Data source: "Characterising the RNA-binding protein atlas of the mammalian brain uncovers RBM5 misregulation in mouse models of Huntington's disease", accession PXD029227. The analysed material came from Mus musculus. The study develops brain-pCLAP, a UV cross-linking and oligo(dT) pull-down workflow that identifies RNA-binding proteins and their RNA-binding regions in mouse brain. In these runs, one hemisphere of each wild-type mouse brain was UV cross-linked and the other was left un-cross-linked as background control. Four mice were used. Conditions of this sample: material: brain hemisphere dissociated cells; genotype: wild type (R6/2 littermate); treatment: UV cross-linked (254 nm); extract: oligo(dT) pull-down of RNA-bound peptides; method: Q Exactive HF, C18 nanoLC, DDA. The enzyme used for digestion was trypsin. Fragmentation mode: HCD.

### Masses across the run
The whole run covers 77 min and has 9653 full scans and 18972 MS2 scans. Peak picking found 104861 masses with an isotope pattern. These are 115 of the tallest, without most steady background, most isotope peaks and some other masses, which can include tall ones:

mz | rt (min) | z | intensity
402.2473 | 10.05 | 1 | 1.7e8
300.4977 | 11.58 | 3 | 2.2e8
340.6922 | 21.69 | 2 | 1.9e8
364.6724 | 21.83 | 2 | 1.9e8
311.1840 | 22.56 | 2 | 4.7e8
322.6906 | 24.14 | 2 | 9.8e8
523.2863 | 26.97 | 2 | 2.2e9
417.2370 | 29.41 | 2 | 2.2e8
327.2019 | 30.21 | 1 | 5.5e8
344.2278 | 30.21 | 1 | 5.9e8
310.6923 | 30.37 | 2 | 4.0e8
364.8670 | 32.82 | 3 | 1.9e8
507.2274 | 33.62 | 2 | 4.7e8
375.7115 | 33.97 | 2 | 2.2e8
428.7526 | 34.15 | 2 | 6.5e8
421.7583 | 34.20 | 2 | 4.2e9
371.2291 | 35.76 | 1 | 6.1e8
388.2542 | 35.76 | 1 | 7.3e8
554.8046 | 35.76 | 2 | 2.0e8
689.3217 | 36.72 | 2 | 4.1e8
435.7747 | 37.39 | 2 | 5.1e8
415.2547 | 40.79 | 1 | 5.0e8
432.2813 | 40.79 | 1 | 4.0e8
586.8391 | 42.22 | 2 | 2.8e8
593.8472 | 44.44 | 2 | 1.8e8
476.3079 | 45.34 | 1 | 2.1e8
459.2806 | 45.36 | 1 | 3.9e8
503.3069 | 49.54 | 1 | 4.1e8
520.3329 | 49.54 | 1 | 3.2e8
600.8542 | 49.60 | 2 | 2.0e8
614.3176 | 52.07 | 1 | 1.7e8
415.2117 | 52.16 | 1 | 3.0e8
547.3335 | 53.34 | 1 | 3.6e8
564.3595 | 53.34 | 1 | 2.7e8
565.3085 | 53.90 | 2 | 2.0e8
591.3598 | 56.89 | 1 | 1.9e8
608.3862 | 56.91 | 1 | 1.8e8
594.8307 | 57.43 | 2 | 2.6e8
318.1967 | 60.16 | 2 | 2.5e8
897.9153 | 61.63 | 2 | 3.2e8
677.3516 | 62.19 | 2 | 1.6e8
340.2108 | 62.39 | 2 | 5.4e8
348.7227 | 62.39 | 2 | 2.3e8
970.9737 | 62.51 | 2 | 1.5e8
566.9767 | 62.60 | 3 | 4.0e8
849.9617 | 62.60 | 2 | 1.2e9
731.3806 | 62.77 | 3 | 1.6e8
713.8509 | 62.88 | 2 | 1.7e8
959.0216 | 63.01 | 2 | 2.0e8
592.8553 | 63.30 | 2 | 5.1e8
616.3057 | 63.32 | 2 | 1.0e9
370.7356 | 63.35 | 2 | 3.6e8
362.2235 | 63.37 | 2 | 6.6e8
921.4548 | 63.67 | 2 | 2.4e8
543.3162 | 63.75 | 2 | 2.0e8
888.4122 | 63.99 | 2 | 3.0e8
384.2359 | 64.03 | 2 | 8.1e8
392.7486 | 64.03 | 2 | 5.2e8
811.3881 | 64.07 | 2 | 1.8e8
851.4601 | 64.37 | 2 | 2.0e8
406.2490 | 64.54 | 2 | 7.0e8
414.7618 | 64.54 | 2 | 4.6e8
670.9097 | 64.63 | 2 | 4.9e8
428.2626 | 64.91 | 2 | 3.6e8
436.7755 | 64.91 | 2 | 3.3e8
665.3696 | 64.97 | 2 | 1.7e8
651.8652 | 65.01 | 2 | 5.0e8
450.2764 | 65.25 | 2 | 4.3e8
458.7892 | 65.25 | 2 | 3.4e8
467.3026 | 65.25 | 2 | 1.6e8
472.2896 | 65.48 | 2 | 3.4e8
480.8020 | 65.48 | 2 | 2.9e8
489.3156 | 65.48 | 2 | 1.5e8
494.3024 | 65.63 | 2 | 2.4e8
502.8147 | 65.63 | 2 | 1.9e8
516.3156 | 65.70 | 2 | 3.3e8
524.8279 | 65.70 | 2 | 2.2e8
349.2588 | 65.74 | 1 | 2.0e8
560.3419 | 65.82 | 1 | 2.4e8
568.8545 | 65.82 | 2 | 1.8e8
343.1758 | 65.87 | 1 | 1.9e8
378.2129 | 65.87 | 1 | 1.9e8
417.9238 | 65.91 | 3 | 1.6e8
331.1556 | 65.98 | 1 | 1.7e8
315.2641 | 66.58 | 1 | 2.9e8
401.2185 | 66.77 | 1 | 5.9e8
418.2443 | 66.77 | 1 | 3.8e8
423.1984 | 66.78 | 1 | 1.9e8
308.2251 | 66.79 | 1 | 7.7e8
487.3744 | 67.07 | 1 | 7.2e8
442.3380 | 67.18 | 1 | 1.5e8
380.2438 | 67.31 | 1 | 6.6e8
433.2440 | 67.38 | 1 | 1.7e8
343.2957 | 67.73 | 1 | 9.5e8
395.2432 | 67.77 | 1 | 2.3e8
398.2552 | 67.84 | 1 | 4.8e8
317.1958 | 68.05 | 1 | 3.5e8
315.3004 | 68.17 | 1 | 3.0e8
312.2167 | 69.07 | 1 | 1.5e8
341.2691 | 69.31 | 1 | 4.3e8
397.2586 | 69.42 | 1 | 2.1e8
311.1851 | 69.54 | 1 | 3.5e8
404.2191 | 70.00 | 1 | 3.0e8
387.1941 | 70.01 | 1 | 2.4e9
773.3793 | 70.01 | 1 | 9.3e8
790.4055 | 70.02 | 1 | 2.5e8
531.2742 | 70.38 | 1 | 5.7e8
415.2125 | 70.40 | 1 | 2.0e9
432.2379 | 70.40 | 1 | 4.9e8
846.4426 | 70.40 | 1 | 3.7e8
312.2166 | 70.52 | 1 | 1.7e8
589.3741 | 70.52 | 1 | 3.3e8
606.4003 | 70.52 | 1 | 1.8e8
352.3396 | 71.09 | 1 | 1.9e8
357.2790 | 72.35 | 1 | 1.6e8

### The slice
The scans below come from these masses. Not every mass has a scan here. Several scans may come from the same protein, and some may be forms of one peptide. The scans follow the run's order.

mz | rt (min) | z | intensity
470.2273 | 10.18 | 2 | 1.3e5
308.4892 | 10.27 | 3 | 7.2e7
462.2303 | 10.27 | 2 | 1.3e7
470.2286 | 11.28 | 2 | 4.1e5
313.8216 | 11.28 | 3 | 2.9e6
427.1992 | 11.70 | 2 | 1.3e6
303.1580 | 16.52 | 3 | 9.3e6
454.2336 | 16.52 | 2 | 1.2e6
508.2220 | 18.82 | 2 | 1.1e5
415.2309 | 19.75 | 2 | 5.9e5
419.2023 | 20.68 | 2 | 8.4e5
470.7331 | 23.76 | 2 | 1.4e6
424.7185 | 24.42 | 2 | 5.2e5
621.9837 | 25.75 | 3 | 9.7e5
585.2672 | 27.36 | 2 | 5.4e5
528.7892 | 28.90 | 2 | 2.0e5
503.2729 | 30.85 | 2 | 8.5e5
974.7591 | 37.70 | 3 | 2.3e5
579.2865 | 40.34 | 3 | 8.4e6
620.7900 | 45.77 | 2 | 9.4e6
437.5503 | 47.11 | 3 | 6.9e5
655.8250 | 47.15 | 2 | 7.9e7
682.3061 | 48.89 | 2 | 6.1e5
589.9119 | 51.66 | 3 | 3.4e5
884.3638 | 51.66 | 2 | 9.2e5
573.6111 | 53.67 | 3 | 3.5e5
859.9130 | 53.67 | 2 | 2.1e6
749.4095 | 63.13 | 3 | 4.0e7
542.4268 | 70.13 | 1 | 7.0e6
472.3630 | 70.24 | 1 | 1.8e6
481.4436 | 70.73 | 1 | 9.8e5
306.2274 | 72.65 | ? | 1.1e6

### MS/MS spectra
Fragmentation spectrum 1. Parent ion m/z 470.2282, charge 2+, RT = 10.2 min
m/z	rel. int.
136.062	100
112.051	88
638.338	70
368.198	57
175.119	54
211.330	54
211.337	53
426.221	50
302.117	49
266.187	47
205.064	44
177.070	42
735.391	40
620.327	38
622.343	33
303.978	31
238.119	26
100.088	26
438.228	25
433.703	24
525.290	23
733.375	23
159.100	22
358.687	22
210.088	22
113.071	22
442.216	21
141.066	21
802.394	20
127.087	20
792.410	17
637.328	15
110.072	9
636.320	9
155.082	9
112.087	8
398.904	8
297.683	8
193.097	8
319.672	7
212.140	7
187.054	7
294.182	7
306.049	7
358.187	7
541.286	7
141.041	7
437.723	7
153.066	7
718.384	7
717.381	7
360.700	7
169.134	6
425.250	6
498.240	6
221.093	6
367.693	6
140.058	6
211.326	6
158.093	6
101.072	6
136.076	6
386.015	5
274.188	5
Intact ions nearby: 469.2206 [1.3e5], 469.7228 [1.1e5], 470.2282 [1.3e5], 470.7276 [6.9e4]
Peak assignments: 175.119: y_1 +R, 426.221: y_4 +GGH, 525.290: y_5 +V, 638.338: y_6 +P[Oxidation], 319.672: y_6++, 735.391: y_7 +P, 368.198: y_7++, 792.410: y_8 +G, 205.064: b_2 +M[Oxidation]G, 302.117: b_3 +P, 158.093: y_1-NH3, 141.066: b_2-CH4SO, 187.054: b_2-H2O, 238.119: b_3-CH4SO, 177.070: a_2, 438.228: p-CH4SO++, 110.072: imm. H, 112.087: imm. R-NH3
Proposed peptide: M[Oxidation]GPP[Oxidation]VGGHR
Reliability: 45%
Next best: M[Oxidation]GPPVGGH[Oxidation]R (confidence 25%); none of these (confidence 30%)
Too few site-determining ions to place the modification firmly.

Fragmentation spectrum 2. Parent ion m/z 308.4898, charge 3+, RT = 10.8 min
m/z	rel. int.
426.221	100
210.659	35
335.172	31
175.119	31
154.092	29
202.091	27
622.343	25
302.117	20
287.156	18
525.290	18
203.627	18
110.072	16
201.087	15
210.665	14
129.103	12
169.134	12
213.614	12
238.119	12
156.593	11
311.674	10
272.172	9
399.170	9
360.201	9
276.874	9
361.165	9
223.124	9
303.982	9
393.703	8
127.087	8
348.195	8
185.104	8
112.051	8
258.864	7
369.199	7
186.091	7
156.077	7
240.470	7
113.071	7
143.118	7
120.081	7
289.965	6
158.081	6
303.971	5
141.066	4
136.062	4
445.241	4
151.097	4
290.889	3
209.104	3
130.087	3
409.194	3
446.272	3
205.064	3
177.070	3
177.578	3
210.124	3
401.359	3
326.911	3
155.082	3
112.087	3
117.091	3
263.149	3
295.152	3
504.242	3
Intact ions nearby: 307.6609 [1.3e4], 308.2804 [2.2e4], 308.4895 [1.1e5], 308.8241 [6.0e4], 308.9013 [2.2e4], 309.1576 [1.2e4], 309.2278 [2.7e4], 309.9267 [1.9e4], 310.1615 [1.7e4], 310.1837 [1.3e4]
Peak assignments: 175.119: y_1 +R, 156.593: y_2++ +H, 369.199: y_3 +G, 185.104: y_3++, 426.221: y_4 +G, 213.614: y_4++, 525.290: y_5 +V, 263.149: y_5++, 622.343: y_6 +P, 311.674: y_6++, 360.201: y_7++ +P, 240.470: y_7+++, 205.064: b_2 +M[Oxidation]G, 302.117: b_3 +P, 399.170: b_4 +P, 295.152: y_2-NH3, 409.194: y_4-NH3, 141.066: b_2-CH4SO, 238.119: b_3-CH4SO, 335.172: b_4-CH4SO, 177.070: a_2, 287.156: p-CH4SO+++, 127.087: int GP-CO, 155.082: int GP, 110.072: imm. H, 112.087: imm. R-NH3
Proposed peptide: M[Oxidation]GPPVGGHR
Reliability: 99%

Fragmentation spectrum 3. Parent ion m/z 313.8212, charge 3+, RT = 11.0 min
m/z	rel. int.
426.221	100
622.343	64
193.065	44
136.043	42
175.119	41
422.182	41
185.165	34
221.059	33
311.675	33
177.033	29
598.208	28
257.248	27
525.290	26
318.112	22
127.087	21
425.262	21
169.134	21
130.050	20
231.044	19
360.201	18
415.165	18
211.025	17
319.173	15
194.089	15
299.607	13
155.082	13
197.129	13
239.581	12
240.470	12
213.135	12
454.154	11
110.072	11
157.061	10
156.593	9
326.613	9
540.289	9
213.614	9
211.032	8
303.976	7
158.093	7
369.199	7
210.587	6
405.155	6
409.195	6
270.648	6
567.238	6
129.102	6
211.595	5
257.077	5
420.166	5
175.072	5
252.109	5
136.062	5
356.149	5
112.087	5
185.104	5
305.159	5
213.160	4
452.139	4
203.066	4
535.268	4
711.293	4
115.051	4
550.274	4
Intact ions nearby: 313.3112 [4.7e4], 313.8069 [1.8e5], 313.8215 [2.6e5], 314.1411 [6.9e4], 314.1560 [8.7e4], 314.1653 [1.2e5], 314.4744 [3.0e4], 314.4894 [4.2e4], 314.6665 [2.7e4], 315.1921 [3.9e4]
Relative to scan 2, the neutral mass is about 15.99 Da heavier. The peaks in common include scan 2's y_3++, y_4, y_4++, y_5, y_6, y_6++, y_7++ and y_7+++. Moved by the same mass: scan 2's b_2 to 221.059, b_3 to 318.112, b_4 to 415.165.
Peak assignments: 175.119: y_1 +R, 156.593: y_2++ +H, 369.199: y_3 +G, 185.104: y_3++, 426.221: y_4 +G, 213.614: y_4++, 525.290: y_5 +V, 622.343: y_6 +P, 311.675: y_6++, 360.201: y_7++ +P, 240.470: y_7+++, 221.059: b_2 +M[Dioxidation]G, 318.112: b_3 +P, 415.165: b_4 +P, 158.093: y_1-NH3, 409.195: y_4-NH3, 136.043: a_1, 193.065: a_2, 115.051: int GG, 127.087: int GP-CO, 155.082: int GP, 169.134: int PV-CO, 197.129: int PV, 252.109: int GGH, 110.072: imm. H, 112.087: imm. R-NH3
Proposed peptide: M[Dioxidation]GPPVGGHR
Reliability: 90%

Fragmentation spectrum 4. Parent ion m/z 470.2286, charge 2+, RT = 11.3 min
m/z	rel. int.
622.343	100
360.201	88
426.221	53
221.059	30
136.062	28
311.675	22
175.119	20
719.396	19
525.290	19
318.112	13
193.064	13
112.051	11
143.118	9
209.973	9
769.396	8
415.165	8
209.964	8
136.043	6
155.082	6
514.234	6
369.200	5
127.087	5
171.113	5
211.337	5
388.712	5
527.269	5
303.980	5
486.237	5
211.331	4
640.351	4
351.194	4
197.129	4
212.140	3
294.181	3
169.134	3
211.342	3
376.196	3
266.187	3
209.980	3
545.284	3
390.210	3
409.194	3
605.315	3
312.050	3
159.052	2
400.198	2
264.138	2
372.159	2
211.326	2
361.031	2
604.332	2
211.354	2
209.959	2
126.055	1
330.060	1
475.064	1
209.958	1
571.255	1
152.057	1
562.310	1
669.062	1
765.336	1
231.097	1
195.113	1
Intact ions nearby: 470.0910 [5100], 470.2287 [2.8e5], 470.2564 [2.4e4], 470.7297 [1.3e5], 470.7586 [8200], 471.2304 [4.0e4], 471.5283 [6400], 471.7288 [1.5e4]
The same neutral mass as scan 3, at another charge and at about the same time. Recurring here: that scan's b_4, y_1, y_3, y_4, y_5, y_6, y_6++ and y_7++.
Peak assignments: 175.119: y_1 +R, 369.200: y_3 +GH, 426.221: y_4 +G, 525.290: y_5 +V, 622.343: y_6 +P, 311.675: y_6++, 719.396: y_7 +P, 360.201: y_7++, 388.712: y_8++ +G, 221.059: b_2 +M[Dioxidation]G, 318.112: b_3 +P, 415.165: b_4 +P, 514.234: b_5 +V, 571.255: b_6 +G, 765.336: b_8 +GH, 409.194: y_4-NH3, 605.315: y_6-NH3, 136.043: a_1, 193.064: a_2, 486.237: a_5, 127.087: int GP-CO, 155.082: int GP, 169.134: int PV-CO, 195.113: int PP, 197.129: int PV, 294.181: int PPV, 545.284: int PPVGGH
Proposed peptide: M[Dioxidation]GPPVGGHR
Reliability: 90%

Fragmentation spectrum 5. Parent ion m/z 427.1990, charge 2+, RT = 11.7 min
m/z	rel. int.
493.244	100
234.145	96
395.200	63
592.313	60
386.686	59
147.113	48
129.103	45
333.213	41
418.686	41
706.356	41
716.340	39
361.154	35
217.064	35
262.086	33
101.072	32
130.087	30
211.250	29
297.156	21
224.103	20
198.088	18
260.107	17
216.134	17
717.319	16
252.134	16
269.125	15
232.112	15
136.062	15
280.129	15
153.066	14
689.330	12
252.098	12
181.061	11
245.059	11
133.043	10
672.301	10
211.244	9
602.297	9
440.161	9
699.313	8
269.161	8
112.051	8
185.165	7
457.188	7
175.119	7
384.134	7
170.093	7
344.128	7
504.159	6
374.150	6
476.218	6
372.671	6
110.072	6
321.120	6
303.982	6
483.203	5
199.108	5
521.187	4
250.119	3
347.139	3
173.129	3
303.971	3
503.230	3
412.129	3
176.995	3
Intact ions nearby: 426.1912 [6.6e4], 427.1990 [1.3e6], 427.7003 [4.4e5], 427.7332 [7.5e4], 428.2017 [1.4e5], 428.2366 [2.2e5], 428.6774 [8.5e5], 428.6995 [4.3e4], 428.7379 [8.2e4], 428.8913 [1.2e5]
Peak assignments: 147.113: y_1 +K, 234.145: y_2 +S, 333.213: y_3 +V, 493.244: y_4 +C[Carbamidomethyl], 592.313: y_5 +V, 706.356: y_6 +N, 262.086: b_2 +M[Oxidation]N, 361.154: b_3 +V, 521.187: b_4 +C[Carbamidomethyl], 129.103: y_1-H2O, 130.087: y_1-NH3, 216.134: y_2-H2O, 476.218: y_4-NH3, 689.330: y_6-NH3, 198.088: b_2-CH4SO, 245.059: b_2-NH3, 297.156: b_3-CH4SO, 344.128: b_3-NH3, 457.188: b_4-CH4SO, 504.159: b_4-NH3, 395.200: p-CH4SO++, 418.686: p-NH3++, 232.112: int VC[Carbamidomethyl]-CO, 260.107: int VC[Carbamidomethyl], 347.139: int C[Carbamidomethyl]VS, 374.150: int NVC[Carbamidomethyl], 133.043: imm. C(cam)
Proposed peptide: M[Oxidation]NVC[Carbamidomethyl]VSK
Reliability: 99%

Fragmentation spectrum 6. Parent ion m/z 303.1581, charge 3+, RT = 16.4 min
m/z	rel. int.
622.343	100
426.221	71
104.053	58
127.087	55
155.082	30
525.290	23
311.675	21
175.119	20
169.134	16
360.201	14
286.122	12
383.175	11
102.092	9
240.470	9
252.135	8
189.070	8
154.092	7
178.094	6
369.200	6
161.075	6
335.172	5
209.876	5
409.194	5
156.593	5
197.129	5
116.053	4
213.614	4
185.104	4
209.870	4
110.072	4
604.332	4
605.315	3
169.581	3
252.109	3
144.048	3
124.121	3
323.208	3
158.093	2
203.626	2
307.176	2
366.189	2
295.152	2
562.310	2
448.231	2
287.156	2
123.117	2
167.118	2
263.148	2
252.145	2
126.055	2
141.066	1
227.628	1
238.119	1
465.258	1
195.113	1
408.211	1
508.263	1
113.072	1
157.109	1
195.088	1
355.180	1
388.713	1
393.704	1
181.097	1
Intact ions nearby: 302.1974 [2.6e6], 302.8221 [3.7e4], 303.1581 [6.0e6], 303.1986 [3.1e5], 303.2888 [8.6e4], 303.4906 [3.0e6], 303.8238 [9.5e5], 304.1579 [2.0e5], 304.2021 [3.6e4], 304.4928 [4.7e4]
Compared with scan 2, the neutral mass is about 16.00 Da lighter. The peaks in common include that scan's y_4, y_4++, y_5, y_5++, y_6, y_6++, y_7++ and y_7+++. Shifted by that mass: scan 2's b_2 to 189.070, b_3 to 286.122, b_4 to 383.175.
Peak assignments: 175.119: y_1 +R, 156.593: y_2++ +H, 369.200: y_3 +G, 185.104: y_3++, 426.221: y_4 +G, 213.614: y_4++, 525.290: y_5 +V, 263.148: y_5++, 622.343: y_6 +P, 311.675: y_6++, 360.201: y_7++ +P, 240.470: y_7+++, 388.713: y_8++ +G, 189.070: b_2 +MG, 286.122: b_3 +P, 383.175: b_4 +P, 157.109: y_1-H2O, 158.093: y_1-NH3, 295.152: y_2-NH3, 408.211: y_4-H2O, 409.194: y_4-NH3, 508.263: y_5-NH3, 605.315: y_6-NH3, 161.075: a_2, 355.180: a_4, 127.087: int GP-CO, 155.082: int GP, 167.118: int PP-CO, 169.134: int PV-CO, 195.088: int GH, 195.113: int PP, 197.129: int PV, 252.109: int GGH, 252.135: int GPP, 448.231: int PVGGH, 104.053: imm. M, 110.072: imm. H
Proposed peptide: MGPPVGGHR
Reliability: 99%

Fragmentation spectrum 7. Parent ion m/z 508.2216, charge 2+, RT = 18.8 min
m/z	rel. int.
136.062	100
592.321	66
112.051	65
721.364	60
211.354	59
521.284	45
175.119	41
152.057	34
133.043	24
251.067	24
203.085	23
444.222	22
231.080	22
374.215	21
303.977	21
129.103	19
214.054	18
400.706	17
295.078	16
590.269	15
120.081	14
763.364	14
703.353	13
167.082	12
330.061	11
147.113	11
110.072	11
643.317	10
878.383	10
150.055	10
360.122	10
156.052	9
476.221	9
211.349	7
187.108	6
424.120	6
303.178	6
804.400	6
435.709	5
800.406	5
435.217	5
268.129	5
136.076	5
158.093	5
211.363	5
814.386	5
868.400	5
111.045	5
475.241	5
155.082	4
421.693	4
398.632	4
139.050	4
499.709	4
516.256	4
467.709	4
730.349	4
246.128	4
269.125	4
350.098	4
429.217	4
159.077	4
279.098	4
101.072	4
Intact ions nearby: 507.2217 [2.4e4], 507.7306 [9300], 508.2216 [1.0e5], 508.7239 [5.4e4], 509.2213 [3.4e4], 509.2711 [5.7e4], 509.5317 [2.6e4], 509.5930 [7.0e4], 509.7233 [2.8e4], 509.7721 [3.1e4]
Peak assignments: 175.119: y_1 +R, 303.178: y_2 +Q, 374.215: y_3 +A, 521.284: y_4 +F, 592.321: y_5 +A, 721.364: y_6 +E, 868.400: y_7 +M[Oxidation], 295.078: b_2 +M[Oxidation]M[Oxidation], 424.120: b_3 +E, 158.093: y_1-NH3, 703.353: y_6-H2O, 804.400: y_7-CH4SO, 231.080: b_2-CH4SO, 360.122: b_3-CH4SO, 476.221: p-CH4SO++, 499.709: p-NH3++, 101.072: imm. Q, 120.081: imm. F
Proposed peptide: M[Oxidation]M[Oxidation]EAFAQR
Reliability: 99%

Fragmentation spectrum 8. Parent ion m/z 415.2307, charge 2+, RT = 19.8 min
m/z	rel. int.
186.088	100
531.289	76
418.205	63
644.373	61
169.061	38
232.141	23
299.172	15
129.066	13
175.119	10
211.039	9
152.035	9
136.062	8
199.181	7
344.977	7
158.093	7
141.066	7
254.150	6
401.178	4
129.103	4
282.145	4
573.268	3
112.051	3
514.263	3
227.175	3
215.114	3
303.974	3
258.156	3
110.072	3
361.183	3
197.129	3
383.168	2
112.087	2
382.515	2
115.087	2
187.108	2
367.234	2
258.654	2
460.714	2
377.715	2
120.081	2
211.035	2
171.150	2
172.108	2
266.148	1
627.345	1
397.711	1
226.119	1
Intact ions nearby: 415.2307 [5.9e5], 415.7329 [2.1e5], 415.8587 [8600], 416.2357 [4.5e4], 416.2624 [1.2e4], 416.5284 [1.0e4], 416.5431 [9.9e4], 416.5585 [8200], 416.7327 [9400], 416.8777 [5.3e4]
Peak assignments: 175.119: y_1 +R, 232.141: y_2 +G, 361.183: y_3 +E, 418.205: y_4 +G, 531.289: y_5 +I, 266.148: y_5++, 644.373: y_6 +I, 186.088: b_2 +GQ, 299.172: b_3 +I, 215.114: y_2-NH3, 401.178: y_4-NH3, 514.263: y_5-NH3, 627.345: y_6-NH3, 377.715: y_7-H2O++, 169.061: b_2-NH3, 282.145: b_3-NH3, 158.093: a_2, 199.181: int II-CO, 227.175: int II, 112.087: imm. R-NH3
Proposed peptide: GQIIGEGR
Reliability: 99%

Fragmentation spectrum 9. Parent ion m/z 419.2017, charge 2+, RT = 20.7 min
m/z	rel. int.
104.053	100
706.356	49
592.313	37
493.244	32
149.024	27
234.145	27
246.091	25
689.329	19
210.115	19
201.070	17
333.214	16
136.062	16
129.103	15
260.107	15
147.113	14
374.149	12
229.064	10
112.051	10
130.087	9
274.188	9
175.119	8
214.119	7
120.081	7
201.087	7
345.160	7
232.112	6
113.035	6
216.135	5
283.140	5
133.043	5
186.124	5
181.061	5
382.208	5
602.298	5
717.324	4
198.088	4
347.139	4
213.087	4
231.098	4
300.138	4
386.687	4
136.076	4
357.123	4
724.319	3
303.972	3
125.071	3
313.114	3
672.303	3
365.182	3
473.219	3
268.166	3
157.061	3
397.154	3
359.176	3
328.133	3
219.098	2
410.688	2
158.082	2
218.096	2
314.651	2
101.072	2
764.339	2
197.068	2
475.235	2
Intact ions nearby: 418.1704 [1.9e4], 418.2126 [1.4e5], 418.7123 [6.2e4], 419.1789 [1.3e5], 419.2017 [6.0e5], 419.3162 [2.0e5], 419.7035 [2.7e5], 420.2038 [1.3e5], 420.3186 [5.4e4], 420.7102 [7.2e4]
Compared with scan 5, this peptide measures about 15.99 Da lighter. The peaks in common include that scan's y_1, y_2, y_3, y_4, y_5 and y_6. Shifted by that mass: scan 5's b_2 to 246.091, b_3 to 345.160.
Peak assignments: 147.113: y_1 +K, 234.145: y_2 +S, 333.214: y_3 +V, 493.244: y_4 +C[Carbamidomethyl], 592.313: y_5 +V, 706.356: y_6 +N, 246.091: b_2 +MN, 345.160: b_3 +V, 129.103: y_1-H2O, 130.087: y_1-NH3, 216.135: y_2-H2O, 475.235: y_4-H2O, 689.329: y_6-NH3, 229.064: b_2-NH3, 328.133: b_3-NH3, 218.096: a_2, 410.688: p-NH3++, 186.124: int NV-CO, 214.119: int NV, 232.112: int VC[Carbamidomethyl]-CO, 260.107: int VC[Carbamidomethyl], 347.139: int C[Carbamidomethyl]VS, 359.176: int VC[Carbamidomethyl]V, 374.149: int NVC[Carbamidomethyl], 473.219: int NVC[Carbamidomethyl]V, 104.053: imm. M, 133.043: imm. C(cam)
Proposed peptide: MNVC[Carbamidomethyl]VSK
Reliability: 99%

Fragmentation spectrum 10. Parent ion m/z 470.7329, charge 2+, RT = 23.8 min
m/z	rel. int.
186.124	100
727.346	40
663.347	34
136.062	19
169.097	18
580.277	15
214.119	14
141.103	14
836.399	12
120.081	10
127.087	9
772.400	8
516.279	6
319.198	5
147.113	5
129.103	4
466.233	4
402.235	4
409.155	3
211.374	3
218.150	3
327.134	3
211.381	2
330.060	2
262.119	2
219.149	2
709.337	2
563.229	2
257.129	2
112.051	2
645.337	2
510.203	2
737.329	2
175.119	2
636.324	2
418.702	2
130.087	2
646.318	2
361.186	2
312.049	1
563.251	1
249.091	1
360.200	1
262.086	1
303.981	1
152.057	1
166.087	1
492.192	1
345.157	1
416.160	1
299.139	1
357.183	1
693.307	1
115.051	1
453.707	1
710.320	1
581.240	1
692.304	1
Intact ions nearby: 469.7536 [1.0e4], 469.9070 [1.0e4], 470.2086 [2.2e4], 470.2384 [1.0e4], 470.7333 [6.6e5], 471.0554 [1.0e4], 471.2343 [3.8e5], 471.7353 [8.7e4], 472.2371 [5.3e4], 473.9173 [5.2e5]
Peak assignments: 147.113: y_1 +K, 218.150: y_2 +A, 319.198: y_3 +T, 466.233: y_4 +M[Oxidation], 580.277: y_5 +N, 727.346: y_6 +F, 214.119: b_2 +NV, 361.186: b_3 +F, 129.103: y_1-H2O, 130.087: y_1-NH3, 402.235: y_4-CH4SO, 516.279: y_5-CH4SO, 563.251: y_5-NH3, 663.347: y_6-CH4SO, 709.337: y_6-H2O, 710.320: y_6-NH3, 186.124: a_2, 249.091: int M[Oxidation]T, 262.086: int NM[Oxidation], 262.119: int FN, 409.155: int FNM[Oxidation], 510.203: int FNM[Oxidation]T, 120.081: imm. F
Proposed peptide: NVFNM[Oxidation]TAK
Reliability: 99%

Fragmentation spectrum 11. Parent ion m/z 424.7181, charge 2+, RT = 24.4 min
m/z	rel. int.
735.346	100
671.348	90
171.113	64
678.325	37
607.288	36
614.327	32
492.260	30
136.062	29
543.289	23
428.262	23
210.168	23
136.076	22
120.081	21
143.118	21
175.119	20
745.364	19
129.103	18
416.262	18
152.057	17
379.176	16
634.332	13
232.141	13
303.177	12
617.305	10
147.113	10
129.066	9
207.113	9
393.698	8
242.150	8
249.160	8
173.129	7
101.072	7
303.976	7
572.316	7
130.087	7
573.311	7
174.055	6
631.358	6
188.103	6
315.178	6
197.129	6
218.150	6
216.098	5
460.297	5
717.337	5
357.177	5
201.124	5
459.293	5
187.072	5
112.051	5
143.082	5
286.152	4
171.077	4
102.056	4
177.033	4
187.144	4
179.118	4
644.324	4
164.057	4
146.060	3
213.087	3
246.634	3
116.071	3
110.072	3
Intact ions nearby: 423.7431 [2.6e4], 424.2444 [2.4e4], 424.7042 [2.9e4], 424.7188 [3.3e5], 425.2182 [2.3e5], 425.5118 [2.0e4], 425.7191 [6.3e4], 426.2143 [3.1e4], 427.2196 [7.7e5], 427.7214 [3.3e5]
Peak assignments: 175.119: y_1 +R, 232.141: y_2 +G, 379.176: y_3 +M[Oxidation], 492.260: y_4 +L, 246.634: y_4++, 607.288: y_5 +D, 678.325: y_6 +A, 735.346: y_7 +G, 171.113: b_2 +LG, 242.150: b_3 +A, 357.177: b_4 +D, 315.178: y_3-CH4SO, 428.262: y_4-CH4SO, 543.289: y_5-CH4SO, 614.327: y_6-CH4SO, 671.348: y_7-CH4SO, 717.337: y_7-H2O, 143.118: a_2
Proposed peptide: LGADLM[Oxidation]GR
Reliability: 99%

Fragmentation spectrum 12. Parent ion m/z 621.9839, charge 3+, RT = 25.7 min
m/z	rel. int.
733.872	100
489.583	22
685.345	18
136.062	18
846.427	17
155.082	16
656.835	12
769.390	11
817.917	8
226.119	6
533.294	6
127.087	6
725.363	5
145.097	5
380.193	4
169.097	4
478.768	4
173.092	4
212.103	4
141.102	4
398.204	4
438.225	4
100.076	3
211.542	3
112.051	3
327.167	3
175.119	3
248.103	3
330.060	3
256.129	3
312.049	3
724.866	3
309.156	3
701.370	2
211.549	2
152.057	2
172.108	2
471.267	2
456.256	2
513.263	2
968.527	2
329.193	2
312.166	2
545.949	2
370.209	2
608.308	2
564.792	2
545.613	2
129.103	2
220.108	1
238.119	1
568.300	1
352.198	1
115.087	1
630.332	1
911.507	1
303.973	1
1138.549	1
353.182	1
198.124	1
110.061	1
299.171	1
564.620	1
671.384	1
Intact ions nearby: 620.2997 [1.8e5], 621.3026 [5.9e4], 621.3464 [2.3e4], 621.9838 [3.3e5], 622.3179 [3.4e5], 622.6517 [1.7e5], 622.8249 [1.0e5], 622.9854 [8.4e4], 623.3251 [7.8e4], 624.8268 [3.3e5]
Peak assignments: 175.119: y_1 +R, 329.193: y_3 +PG, 471.267: y_5 +AA, 671.384: y_7 +TV, 478.768: y_9++ +RE, 564.792: y_11++ +GD, 608.308: y_12++ +S, 656.835: y_13++ +P, 685.345: y_14++ +G, 733.872: y_15++ +P, 769.390: y_16++ +A, 817.917: y_17++ +P, 545.613: y_17+++, 846.427: y_18++ +G, 564.620: y_18+++, 173.092: b_2 +AT, 327.167: b_4 +GP, 398.204: b_5 +A, 312.166: y_3-NH3, 724.866: y_15-H2O++, 725.363: y_15-NH3++, 155.082: b_2-H2O, 212.103: b_3-H2O, 309.156: b_4-H2O, 380.193: b_5-H2O, 145.097: a_2, 299.171: a_4, 370.209: a_5, 141.102: int PA-CO, 169.097: int PA, 226.119: int GPA, 238.119: int TGP-H2O, 256.129: int TGP, 545.949: y_17+++ 13C
Proposed peptide: ATGPAPGPSGDRETVAAPGR
Reliability: 75%
Next best: none of these (confidence 25%)

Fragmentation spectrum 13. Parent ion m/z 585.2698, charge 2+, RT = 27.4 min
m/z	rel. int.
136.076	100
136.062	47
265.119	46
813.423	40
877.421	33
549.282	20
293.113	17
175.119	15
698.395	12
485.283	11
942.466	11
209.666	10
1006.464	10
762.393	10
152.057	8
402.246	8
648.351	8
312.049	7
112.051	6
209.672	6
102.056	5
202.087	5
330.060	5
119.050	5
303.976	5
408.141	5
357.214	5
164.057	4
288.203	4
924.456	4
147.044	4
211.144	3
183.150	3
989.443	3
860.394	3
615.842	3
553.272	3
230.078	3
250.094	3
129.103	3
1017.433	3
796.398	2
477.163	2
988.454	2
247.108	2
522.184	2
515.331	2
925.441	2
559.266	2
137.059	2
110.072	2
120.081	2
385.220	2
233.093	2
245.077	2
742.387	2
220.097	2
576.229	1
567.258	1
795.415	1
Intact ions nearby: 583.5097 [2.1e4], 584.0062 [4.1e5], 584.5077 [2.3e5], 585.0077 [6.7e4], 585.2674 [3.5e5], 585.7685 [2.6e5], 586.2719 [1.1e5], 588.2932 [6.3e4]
Peak assignments: 175.119: y_1 +R, 288.203: y_2 +I, 402.246: y_3 +N, 549.282: y_4 +M[Oxidation], 648.351: y_5 +V, 762.393: y_6 +N, 877.421: y_7 +N[Deamidated], 1006.464: y_8 +E, 293.113: b_2 +YE, 408.141: b_3 +N[Deamidated], 522.184: b_4 +N, 385.220: y_3-NH3, 485.283: y_4-CH4SO, 698.395: y_6-CH4SO, 813.423: y_7-CH4SO, 860.394: y_7-NH3, 942.466: y_8-CH4SO, 988.454: y_8-H2O, 989.443: y_8-NH3, 265.119: a_2, 553.272: p-CH4SO++, 230.078: int N[Deamidated]N, 245.077: int EN[Deamidated], 102.056: imm. E, 136.076: imm. Y
Proposed peptide: YEN[Deamidated]NVM[Oxidation]NIR
Reliability: 99%

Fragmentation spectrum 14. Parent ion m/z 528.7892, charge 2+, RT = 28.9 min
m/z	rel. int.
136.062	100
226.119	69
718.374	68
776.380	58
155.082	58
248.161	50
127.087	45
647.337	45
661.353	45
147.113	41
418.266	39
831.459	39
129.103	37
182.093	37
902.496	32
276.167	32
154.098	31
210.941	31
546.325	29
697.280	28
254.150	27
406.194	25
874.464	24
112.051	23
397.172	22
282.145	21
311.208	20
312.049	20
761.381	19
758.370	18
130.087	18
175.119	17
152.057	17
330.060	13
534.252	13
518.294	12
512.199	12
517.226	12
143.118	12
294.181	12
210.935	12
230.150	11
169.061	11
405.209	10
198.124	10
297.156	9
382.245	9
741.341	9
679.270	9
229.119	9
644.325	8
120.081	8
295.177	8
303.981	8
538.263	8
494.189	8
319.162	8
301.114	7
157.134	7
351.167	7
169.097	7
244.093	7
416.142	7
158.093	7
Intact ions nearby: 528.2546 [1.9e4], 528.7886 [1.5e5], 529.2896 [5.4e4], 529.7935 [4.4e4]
Peak assignments: 147.113: y_1 +K, 319.162: y_3 +GD, 406.194: y_4 +S, 534.252: y_5 +Q, 647.337: y_6 +I, 718.374: y_7 +A, 831.459: y_8 +L, 902.496: y_9 +A, 155.082: b_2 +GP, 226.119: b_3 +A, 129.103: y_1-H2O, 130.087: y_1-NH3, 517.226: y_5-NH3, 127.087: a_2, 198.124: a_3
Proposed peptide: GPALAIQSGDK
Reliability: 99%

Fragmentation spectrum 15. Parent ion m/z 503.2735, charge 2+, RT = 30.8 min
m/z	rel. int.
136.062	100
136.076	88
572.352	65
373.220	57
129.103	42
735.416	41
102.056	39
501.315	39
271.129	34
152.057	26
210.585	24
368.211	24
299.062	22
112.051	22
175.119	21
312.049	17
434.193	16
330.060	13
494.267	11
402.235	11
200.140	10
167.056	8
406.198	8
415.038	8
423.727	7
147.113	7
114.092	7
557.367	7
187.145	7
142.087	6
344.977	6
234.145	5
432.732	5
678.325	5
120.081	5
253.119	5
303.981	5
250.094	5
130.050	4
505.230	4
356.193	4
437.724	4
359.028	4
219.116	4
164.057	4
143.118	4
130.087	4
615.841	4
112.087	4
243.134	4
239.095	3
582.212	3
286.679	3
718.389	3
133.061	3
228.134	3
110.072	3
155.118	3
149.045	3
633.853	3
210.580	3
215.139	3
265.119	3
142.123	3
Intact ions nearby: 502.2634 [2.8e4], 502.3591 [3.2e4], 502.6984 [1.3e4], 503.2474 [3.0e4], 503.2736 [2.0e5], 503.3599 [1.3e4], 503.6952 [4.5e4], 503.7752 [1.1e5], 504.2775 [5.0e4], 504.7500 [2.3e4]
Peak assignments: 175.119: y_1 +R, 373.220: y_3 +PT, 501.315: y_4 +K, 572.352: y_5 +A, 286.679: y_5++, 735.416: y_6 +Y, 368.211: y_6++, 432.732: y_7++ +E, 142.087: b_1 +[Formyl]-I, 271.129: b_2 +E, 434.193: b_3 +Y, 505.230: b_4 +A, 356.193: y_3-NH3, 718.389: y_6-NH3, 423.727: y_7-H2O++, 253.119: b_2-H2O, 114.092: a_1, 243.134: a_2, 406.198: a_3, 494.267: p-H2O++, 200.140: int AK, 102.056: imm. E, 112.087: imm. R-NH3, 136.076: imm. Y
Proposed peptide: [Formyl]-IEYAKPTR
Reliability: 90%

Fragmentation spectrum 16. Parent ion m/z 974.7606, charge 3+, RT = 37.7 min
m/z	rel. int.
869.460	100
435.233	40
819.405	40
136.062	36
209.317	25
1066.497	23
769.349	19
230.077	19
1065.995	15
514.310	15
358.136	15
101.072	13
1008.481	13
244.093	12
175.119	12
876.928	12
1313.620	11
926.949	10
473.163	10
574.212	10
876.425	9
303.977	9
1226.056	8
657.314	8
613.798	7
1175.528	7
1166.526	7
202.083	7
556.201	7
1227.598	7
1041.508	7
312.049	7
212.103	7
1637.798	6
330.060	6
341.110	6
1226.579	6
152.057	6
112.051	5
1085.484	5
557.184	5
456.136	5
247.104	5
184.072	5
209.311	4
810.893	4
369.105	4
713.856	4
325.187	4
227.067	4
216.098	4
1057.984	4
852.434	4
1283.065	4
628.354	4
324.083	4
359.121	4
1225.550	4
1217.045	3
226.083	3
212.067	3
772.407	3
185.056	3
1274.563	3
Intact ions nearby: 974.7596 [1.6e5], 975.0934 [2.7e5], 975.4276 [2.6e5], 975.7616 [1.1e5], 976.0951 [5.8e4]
Peak assignments: 175.119: y_1 +R, 514.310: y_4 +PNK, 628.354: y_5 +N, 772.407: y_7 +GS, 869.460: y_8 +P, 435.233: y_8++, 1041.508: y_10 +GD, 1226.579: y_12 +GQ, 613.798: y_12++, 1313.620: y_13 +S, 657.314: y_13++, 713.856: y_14++ +L, 1637.798: y_16 +PN, 819.405: y_16++, 876.425: y_17++ +N, 926.949: y_18++ +T, 1008.481: y_19++ +Y, 1065.995: y_20++ +D, 1225.550: y_22++ +TW[Dioxidation], 1283.065: y_23++ +D, 230.077: b_2 +ND, 358.136: b_3 +Q, 473.163: b_4 +D, 574.212: b_5 +T, 852.434: y_8-NH3, 810.893: y_16-NH3++, 1166.526: y_21-NH3++, 1217.045: y_22-NH3++, 1274.563: y_23-NH3++, 212.067: b_2-H2O, 341.110: b_3-NH3, 456.136: b_4-NH3, 556.201: b_5-H2O, 557.184: b_5-NH3, 202.083: a_2, 212.103: int NP, 216.098: int TN, 244.093: int DQ, 325.187: int PNL, 359.121: int DQD, 101.072: imm. Q, 876.928: y_17++ 13C, 1066.497: y_20++ 13C, 1226.056: y_22++ 13C
Proposed peptide: NDQDTW[Dioxidation]DYTNPNLSGQGDPGSNPNKR
Reliability: 90%

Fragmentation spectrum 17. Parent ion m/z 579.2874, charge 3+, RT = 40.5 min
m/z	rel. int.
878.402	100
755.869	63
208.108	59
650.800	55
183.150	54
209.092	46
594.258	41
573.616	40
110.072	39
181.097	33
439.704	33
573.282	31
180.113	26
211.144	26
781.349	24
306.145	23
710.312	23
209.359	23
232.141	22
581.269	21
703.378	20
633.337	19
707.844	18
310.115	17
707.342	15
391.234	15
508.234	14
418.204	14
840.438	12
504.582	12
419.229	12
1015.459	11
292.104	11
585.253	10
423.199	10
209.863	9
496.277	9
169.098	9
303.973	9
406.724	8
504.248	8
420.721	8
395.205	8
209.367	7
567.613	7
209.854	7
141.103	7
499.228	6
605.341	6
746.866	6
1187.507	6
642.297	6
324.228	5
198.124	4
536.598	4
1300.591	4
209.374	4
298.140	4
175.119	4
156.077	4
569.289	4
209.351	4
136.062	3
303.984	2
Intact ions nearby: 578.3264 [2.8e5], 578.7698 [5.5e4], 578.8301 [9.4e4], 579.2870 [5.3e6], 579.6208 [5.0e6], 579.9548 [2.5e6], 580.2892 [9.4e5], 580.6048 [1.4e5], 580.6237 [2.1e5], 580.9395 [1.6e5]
Peak assignments: 175.119: y_1 +R, 232.141: y_2 +G, 181.097: y_3++ +E, 418.204: y_4 +G, 581.269: y_5 +Y, 710.312: y_6 +E, 781.349: y_7 +A, 878.402: y_8 +P, 439.704: y_8++, 1015.459: y_9 +H, 508.234: y_9++, 1187.507: y_11 +GD, 594.258: y_11++, 1300.591: y_12 +L, 650.800: y_12++, 707.342: y_13++ +L, 755.869: y_14++ +P, 504.248: y_14+++, 536.598: y_15+++ +P, 499.228: y_9-H2O++, 585.253: y_11-H2O++, 746.866: y_14-H2O++, 208.108: b_2-H2O, 209.092: b_2-NH3, 306.145: b_3-NH3, 419.229: b_4-NH3, 703.378: b_7-H2O, 840.438: b_8-H2O, 420.721: b_8-H2O++, 569.289: b_11-H2O++, 198.124: a_2, 573.282: p-H2O+++, 573.616: p-NH3+++, 141.103: int PA-CO, 169.098: int PA, 183.150: int PL-CO, 211.144: int PL, 298.140: int PAE, 310.115: int GDH, 324.228: int PLL, 423.199: int LGDH, 496.277: int PLLGD, 633.337: int PLLGDH, 110.072: imm. H, 504.582: y_14+++ 13C, 707.844: y_13++ 13C
Proposed peptide: QPPLLGDHPAEYGEGR
Reliability: 99%

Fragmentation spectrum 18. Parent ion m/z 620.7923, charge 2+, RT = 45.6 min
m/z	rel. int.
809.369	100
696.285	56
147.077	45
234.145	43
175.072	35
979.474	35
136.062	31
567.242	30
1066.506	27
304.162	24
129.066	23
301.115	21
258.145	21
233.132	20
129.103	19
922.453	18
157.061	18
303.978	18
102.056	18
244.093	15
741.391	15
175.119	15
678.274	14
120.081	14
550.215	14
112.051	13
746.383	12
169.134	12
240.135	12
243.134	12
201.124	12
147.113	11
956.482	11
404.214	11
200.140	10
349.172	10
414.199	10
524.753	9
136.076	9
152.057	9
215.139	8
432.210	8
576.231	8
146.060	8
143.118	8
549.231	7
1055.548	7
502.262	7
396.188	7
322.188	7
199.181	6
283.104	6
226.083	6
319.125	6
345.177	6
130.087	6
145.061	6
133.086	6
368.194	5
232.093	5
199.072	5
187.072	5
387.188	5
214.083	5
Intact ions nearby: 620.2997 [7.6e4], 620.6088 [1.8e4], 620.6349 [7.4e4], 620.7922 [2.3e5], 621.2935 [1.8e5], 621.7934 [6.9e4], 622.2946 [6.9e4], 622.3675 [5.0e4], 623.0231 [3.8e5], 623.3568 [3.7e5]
Peak assignments: 147.113: y_1 +K, 234.145: y_2 +S, 349.172: y_3 +D, 567.242: y_4 +W[Dioxidation], 696.285: y_5 +E, 809.369: y_6 +L, 922.453: y_7 +L, 979.474: y_8 +G, 1066.506: y_9 +S, 175.072: b_2 +SS, 319.125: b_4 +SG, 432.210: b_5 +L, 129.103: y_1-H2O, 130.087: y_1-NH3, 549.231: y_4-H2O, 550.215: y_4-NH3, 678.274: y_5-H2O, 524.753: y_9-H2O++, 157.061: b_2-H2O, 244.093: b_3-H2O, 301.115: b_4-H2O, 414.199: b_5-H2O, 147.077: a_2, 404.214: a_5, 145.061: int SG, 214.083: int SSG-H2O, 215.139: int LE-CO, 232.093: int SSG, 240.135: int SGL-H2O, 243.134: int LE, 258.145: int SGL, 345.177: int SSGL, 576.231: int LEW[Dioxidation]D, 102.056: imm. E
Proposed peptide: SSSGLLEW[Dioxidation]DSK
Reliability: 90%

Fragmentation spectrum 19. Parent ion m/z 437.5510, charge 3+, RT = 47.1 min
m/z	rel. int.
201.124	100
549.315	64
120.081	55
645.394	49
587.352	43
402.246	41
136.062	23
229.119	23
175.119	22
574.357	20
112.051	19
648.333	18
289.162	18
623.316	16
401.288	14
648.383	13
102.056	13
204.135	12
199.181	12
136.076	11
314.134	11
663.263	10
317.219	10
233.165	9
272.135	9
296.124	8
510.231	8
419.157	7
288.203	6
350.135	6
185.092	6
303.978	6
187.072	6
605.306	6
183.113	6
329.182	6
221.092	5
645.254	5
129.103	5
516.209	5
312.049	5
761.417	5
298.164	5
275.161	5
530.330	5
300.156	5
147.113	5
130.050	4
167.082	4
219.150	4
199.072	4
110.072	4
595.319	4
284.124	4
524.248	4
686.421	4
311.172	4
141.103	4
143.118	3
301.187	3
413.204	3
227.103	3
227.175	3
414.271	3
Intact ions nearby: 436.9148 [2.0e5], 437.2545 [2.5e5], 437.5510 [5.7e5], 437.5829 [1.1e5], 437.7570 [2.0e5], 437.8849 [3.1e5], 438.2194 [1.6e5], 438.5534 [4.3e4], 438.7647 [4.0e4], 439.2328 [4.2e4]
Peak assignments: 175.119: y_1 +R, 289.162: y_2 +N, 402.246: y_3 +I, 549.315: y_4 +F, 275.161: y_4++, 648.383: y_5 +V, 221.092: b_2 +YG, 350.135: b_3 +E, 663.263: b_6 +PSE, 272.135: y_2-NH3, 516.209: b_5-H2O, 645.254: b_6-H2O, 284.124: int GEP, 296.124: int EPS-H2O, 314.134: int EPS, 413.204: int PSEV, 102.056: imm. E, 120.081: imm. F, 136.076: imm. Y
Proposed peptide: YGEPSEVFINR
Reliability: 99%

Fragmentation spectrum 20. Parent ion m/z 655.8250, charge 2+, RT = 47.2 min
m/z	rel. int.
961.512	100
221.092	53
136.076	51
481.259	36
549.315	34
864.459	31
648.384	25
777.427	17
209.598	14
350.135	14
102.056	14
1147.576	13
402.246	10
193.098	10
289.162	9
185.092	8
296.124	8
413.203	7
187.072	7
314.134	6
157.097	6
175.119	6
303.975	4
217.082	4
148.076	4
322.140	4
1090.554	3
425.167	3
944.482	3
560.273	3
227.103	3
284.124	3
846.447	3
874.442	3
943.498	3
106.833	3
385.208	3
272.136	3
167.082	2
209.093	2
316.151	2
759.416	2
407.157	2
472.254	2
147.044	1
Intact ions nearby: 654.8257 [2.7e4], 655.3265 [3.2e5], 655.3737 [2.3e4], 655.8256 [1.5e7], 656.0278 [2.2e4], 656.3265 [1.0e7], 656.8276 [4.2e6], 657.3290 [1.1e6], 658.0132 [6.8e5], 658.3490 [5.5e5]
Same neutral mass as scan 19, in a different charge state and at about the same time. The peaks in common include scan 19's b_2, b_3, y_1, y_2, y_3, y_4 and y_5.
Peak assignments: 175.119: y_1 +R, 289.162: y_2 +N, 402.246: y_3 +I, 549.315: y_4 +F, 648.384: y_5 +V, 777.427: y_6 +E, 864.459: y_7 +S, 961.512: y_8 +P, 481.259: y_8++, 1090.554: y_9 +E, 1147.576: y_10 +G, 221.092: b_2 +YG, 350.135: b_3 +E, 272.136: y_2-NH3, 759.416: y_6-H2O, 846.447: y_7-H2O, 943.498: y_8-H2O, 944.482: y_8-NH3, 472.254: y_8-H2O++, 193.098: a_2, 322.140: a_3, 157.097: int PS-CO, 167.082: int PS-H2O, 185.092: int PS, 187.072: int GE, 209.093: int EP-H2O, 217.082: int SE, 227.103: int EP, 284.124: int GEP, 296.124: int EPS-H2O, 314.134: int EPS, 316.151: int SEV, 413.203: int PSEV, 560.273: int PSEVF, 102.056: imm. E, 136.076: imm. Y
Proposed peptide: YGEPSEVFINR
Reliability: 99%

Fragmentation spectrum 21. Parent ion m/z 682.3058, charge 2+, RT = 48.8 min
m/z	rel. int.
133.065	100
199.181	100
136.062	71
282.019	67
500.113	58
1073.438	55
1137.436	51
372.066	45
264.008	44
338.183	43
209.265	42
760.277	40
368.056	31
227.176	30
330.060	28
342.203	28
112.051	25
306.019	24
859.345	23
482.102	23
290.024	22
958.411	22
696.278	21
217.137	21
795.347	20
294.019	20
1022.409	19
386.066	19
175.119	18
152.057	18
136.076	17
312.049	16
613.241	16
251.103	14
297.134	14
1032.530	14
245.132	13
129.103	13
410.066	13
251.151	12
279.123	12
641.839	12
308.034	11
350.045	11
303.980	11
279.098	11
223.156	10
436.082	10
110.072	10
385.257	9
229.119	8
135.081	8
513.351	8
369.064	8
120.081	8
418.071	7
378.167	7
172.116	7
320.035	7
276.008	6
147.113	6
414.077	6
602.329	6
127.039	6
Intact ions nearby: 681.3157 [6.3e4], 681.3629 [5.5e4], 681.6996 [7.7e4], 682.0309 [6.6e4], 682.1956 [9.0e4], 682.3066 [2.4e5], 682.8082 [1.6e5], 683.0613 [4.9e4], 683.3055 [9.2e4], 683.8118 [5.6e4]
Peak assignments: 175.119: y_1 +R, 338.183: y_2 +Y, 613.241: y_4 +C[Carbamidomethyl]D, 760.277: y_5 +M[Oxidation], 859.345: y_6 +V, 1022.409: y_7 +Y, 1137.436: y_8 +D, 227.176: b_2 +LL, 342.203: b_3 +D, 696.278: y_5-CH4SO, 795.347: y_6-CH4SO, 958.411: y_7-CH4SO, 1073.438: y_8-CH4SO, 199.181: a_2, 378.167: int DYV, 136.076: imm. Y
Proposed peptide: LLDYVM[Oxidation]C[Carbamidomethyl]DYR
Reliability: 99%

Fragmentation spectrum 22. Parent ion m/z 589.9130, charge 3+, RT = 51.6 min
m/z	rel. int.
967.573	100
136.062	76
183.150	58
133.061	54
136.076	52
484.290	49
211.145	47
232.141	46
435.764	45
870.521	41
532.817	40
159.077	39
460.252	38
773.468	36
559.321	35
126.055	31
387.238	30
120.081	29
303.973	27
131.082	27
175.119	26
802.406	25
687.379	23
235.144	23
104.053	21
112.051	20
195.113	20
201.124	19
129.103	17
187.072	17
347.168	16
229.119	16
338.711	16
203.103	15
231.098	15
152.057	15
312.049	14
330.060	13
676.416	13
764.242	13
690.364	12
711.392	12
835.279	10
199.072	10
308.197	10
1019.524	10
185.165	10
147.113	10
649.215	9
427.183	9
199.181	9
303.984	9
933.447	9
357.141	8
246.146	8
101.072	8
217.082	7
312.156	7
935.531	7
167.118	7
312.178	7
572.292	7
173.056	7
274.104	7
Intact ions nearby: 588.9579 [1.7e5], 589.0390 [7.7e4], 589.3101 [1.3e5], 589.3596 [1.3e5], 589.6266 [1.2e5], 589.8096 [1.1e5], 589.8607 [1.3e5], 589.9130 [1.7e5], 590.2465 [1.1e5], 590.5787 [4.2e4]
Peak assignments: 175.119: y_1 +R, 232.141: y_2 +G, 347.168: y_3 +D, 460.252: y_4 +L, 559.321: y_5 +V, 687.379: y_7 +GA, 802.406: y_8 +D, 933.447: y_9 +M, 187.072: b_2 +DA, 649.215: b_6, 764.242: b_7 +D, 835.279: b_8 +A, 159.077: a_2, 104.053: imm. M
Proposed peptide: DAEDAM[Oxidation]DAMDGAVLDGR
Reliability: 99%

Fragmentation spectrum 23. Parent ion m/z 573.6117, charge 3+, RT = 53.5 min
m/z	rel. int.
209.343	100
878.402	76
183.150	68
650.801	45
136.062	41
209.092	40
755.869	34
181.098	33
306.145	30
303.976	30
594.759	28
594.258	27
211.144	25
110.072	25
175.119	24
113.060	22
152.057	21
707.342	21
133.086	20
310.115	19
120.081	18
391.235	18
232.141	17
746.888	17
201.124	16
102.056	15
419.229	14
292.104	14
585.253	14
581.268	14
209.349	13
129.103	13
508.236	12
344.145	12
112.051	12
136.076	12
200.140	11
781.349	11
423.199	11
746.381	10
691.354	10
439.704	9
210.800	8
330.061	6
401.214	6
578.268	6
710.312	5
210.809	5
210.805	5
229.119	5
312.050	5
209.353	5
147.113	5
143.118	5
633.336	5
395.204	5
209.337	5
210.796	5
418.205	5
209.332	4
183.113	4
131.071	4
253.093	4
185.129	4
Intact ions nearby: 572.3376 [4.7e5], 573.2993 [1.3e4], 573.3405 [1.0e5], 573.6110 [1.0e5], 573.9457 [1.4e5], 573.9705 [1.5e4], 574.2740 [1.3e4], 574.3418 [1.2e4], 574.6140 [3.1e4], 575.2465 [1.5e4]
Compared with scan 17, this peptide measures about 17.03 Da lighter. Shared peaks include scan 17's y_7, y_8, y_8++, y_9++, y_11++, y_12++, y_13++ and y_14++.
Peak assignments: 175.119: y_1 +R, 232.141: y_2 +G, 181.098: y_3++ +E, 418.205: y_4 +G, 581.268: y_5 +Y, 710.312: y_6 +E, 781.349: y_7 +A, 878.402: y_8 +P, 439.704: y_8++, 508.236: y_9++ +H, 594.258: y_11++ +GD, 650.801: y_12++ +L, 707.342: y_13++ +L, 755.869: y_14++ +P, 209.092: b_2 +[Gln->pyro-Glu]-QP, 306.145: b_3 +P, 419.229: b_4 +L, 585.253: y_11-H2O++, 391.235: a_4, 183.150: int PL-CO, 211.144: int PL, 253.093: int DH, 310.115: int GDH, 423.199: int LGDH, 633.336: int PLLGDH, 102.056: imm. E, 110.072: imm. H, 136.076: imm. Y, 594.759: y_11++ 13C
Proposed peptide: [Gln->pyro-Glu]-QPPLLGDHPAEYGEGR
Reliability: 99%

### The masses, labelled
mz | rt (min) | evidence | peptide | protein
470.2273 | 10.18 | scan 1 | M[Oxidation]GPP[Oxidation]VGGHR (only a guess) | Hnrnpl, if the peptide is right
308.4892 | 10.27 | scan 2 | M[Oxidation]GPPVGGHR | Hnrnpl
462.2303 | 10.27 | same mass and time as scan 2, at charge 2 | M[Oxidation]GPPVGGHR | Hnrnpl
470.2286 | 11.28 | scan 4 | M[Dioxidation]GPPVGGHR | Hnrnpl
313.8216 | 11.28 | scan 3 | M[Dioxidation]GPPVGGHR | Hnrnpl
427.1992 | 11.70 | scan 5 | M[Oxidation]NVC[Carbamidomethyl]VSK | Hnrnpl
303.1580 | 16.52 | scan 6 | MGPPVGGHR | Hnrnpl
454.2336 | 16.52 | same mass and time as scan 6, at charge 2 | MGPPVGGHR | Hnrnpl
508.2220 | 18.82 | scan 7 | M[Oxidation]M[Oxidation]EAFAQR | Cyth1 (or a close relative)
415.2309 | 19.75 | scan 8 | GQIIGEGR | Mrps5
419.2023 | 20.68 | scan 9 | MNVC[Carbamidomethyl]VSK | Hnrnpl
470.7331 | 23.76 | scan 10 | NVFNM[Oxidation]TAK | Mrps5
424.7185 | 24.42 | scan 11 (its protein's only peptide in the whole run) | LGADLM[Oxidation]GR | Adgrl2 (rests on one peptide)
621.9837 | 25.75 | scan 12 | ATGPAPGPSGDRETVAAPGR (uncertain) | -
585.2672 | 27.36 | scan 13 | YEN[Deamidated]NVM[Oxidation]NIR | Ppp3ca (or a close relative)
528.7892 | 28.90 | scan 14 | GPALAIQSGDK | Rbm14
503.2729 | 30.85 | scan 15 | [Formyl]-IEYAKPTR | Hnrnpl
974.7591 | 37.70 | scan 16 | NDQDTW[Dioxidation]DYTNPNLSGQGDPGSNPNKR | Hnrnpl
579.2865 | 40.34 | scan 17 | QPPLLGDHPAEYGEGR | a variant or close relative of Hnrnpl
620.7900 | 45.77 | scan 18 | SSSGLLEW[Dioxidation]DSK | Hnrnpl
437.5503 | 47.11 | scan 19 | YGEPSEVFINR | Pspc1
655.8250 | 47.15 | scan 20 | YGEPSEVFINR | Pspc1
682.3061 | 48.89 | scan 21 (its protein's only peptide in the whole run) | LLDYVM[Oxidation]C[Carbamidomethyl]DYR | Trappc11 (rests on one peptide)
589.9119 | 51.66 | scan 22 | DAEDAM[Oxidation]DAMDGAVLDGR | Srsf2
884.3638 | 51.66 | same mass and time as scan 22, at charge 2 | DAEDAM[Oxidation]DAMDGAVLDGR | Srsf2
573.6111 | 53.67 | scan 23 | [Gln->pyro-Glu]-QPPLLGDHPAEYGEGR | a variant or close relative of Hnrnpl
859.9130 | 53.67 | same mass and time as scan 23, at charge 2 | [Gln->pyro-Glu]-QPPLLGDHPAEYGEGR | a variant or close relative of Hnrnpl
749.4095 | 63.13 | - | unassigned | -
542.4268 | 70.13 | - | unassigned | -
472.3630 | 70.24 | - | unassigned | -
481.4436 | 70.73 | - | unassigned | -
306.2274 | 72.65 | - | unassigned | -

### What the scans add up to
- Scans 2, 3, 4, 5, 6, 9, 15, 16, 17, 18 and 23: 6 peptides of Heterogeneous nuclear ribonucleoprotein L (Hnrnpl, Q8R081) or of its close relatives. Scan 1 may belong here too.
- Scans 8 and 10: 2 peptides of Small ribosomal subunit protein uS5m (Mrps5, Q99N87). These scans cover residues 131-138 and 229-236 of its 432 residues.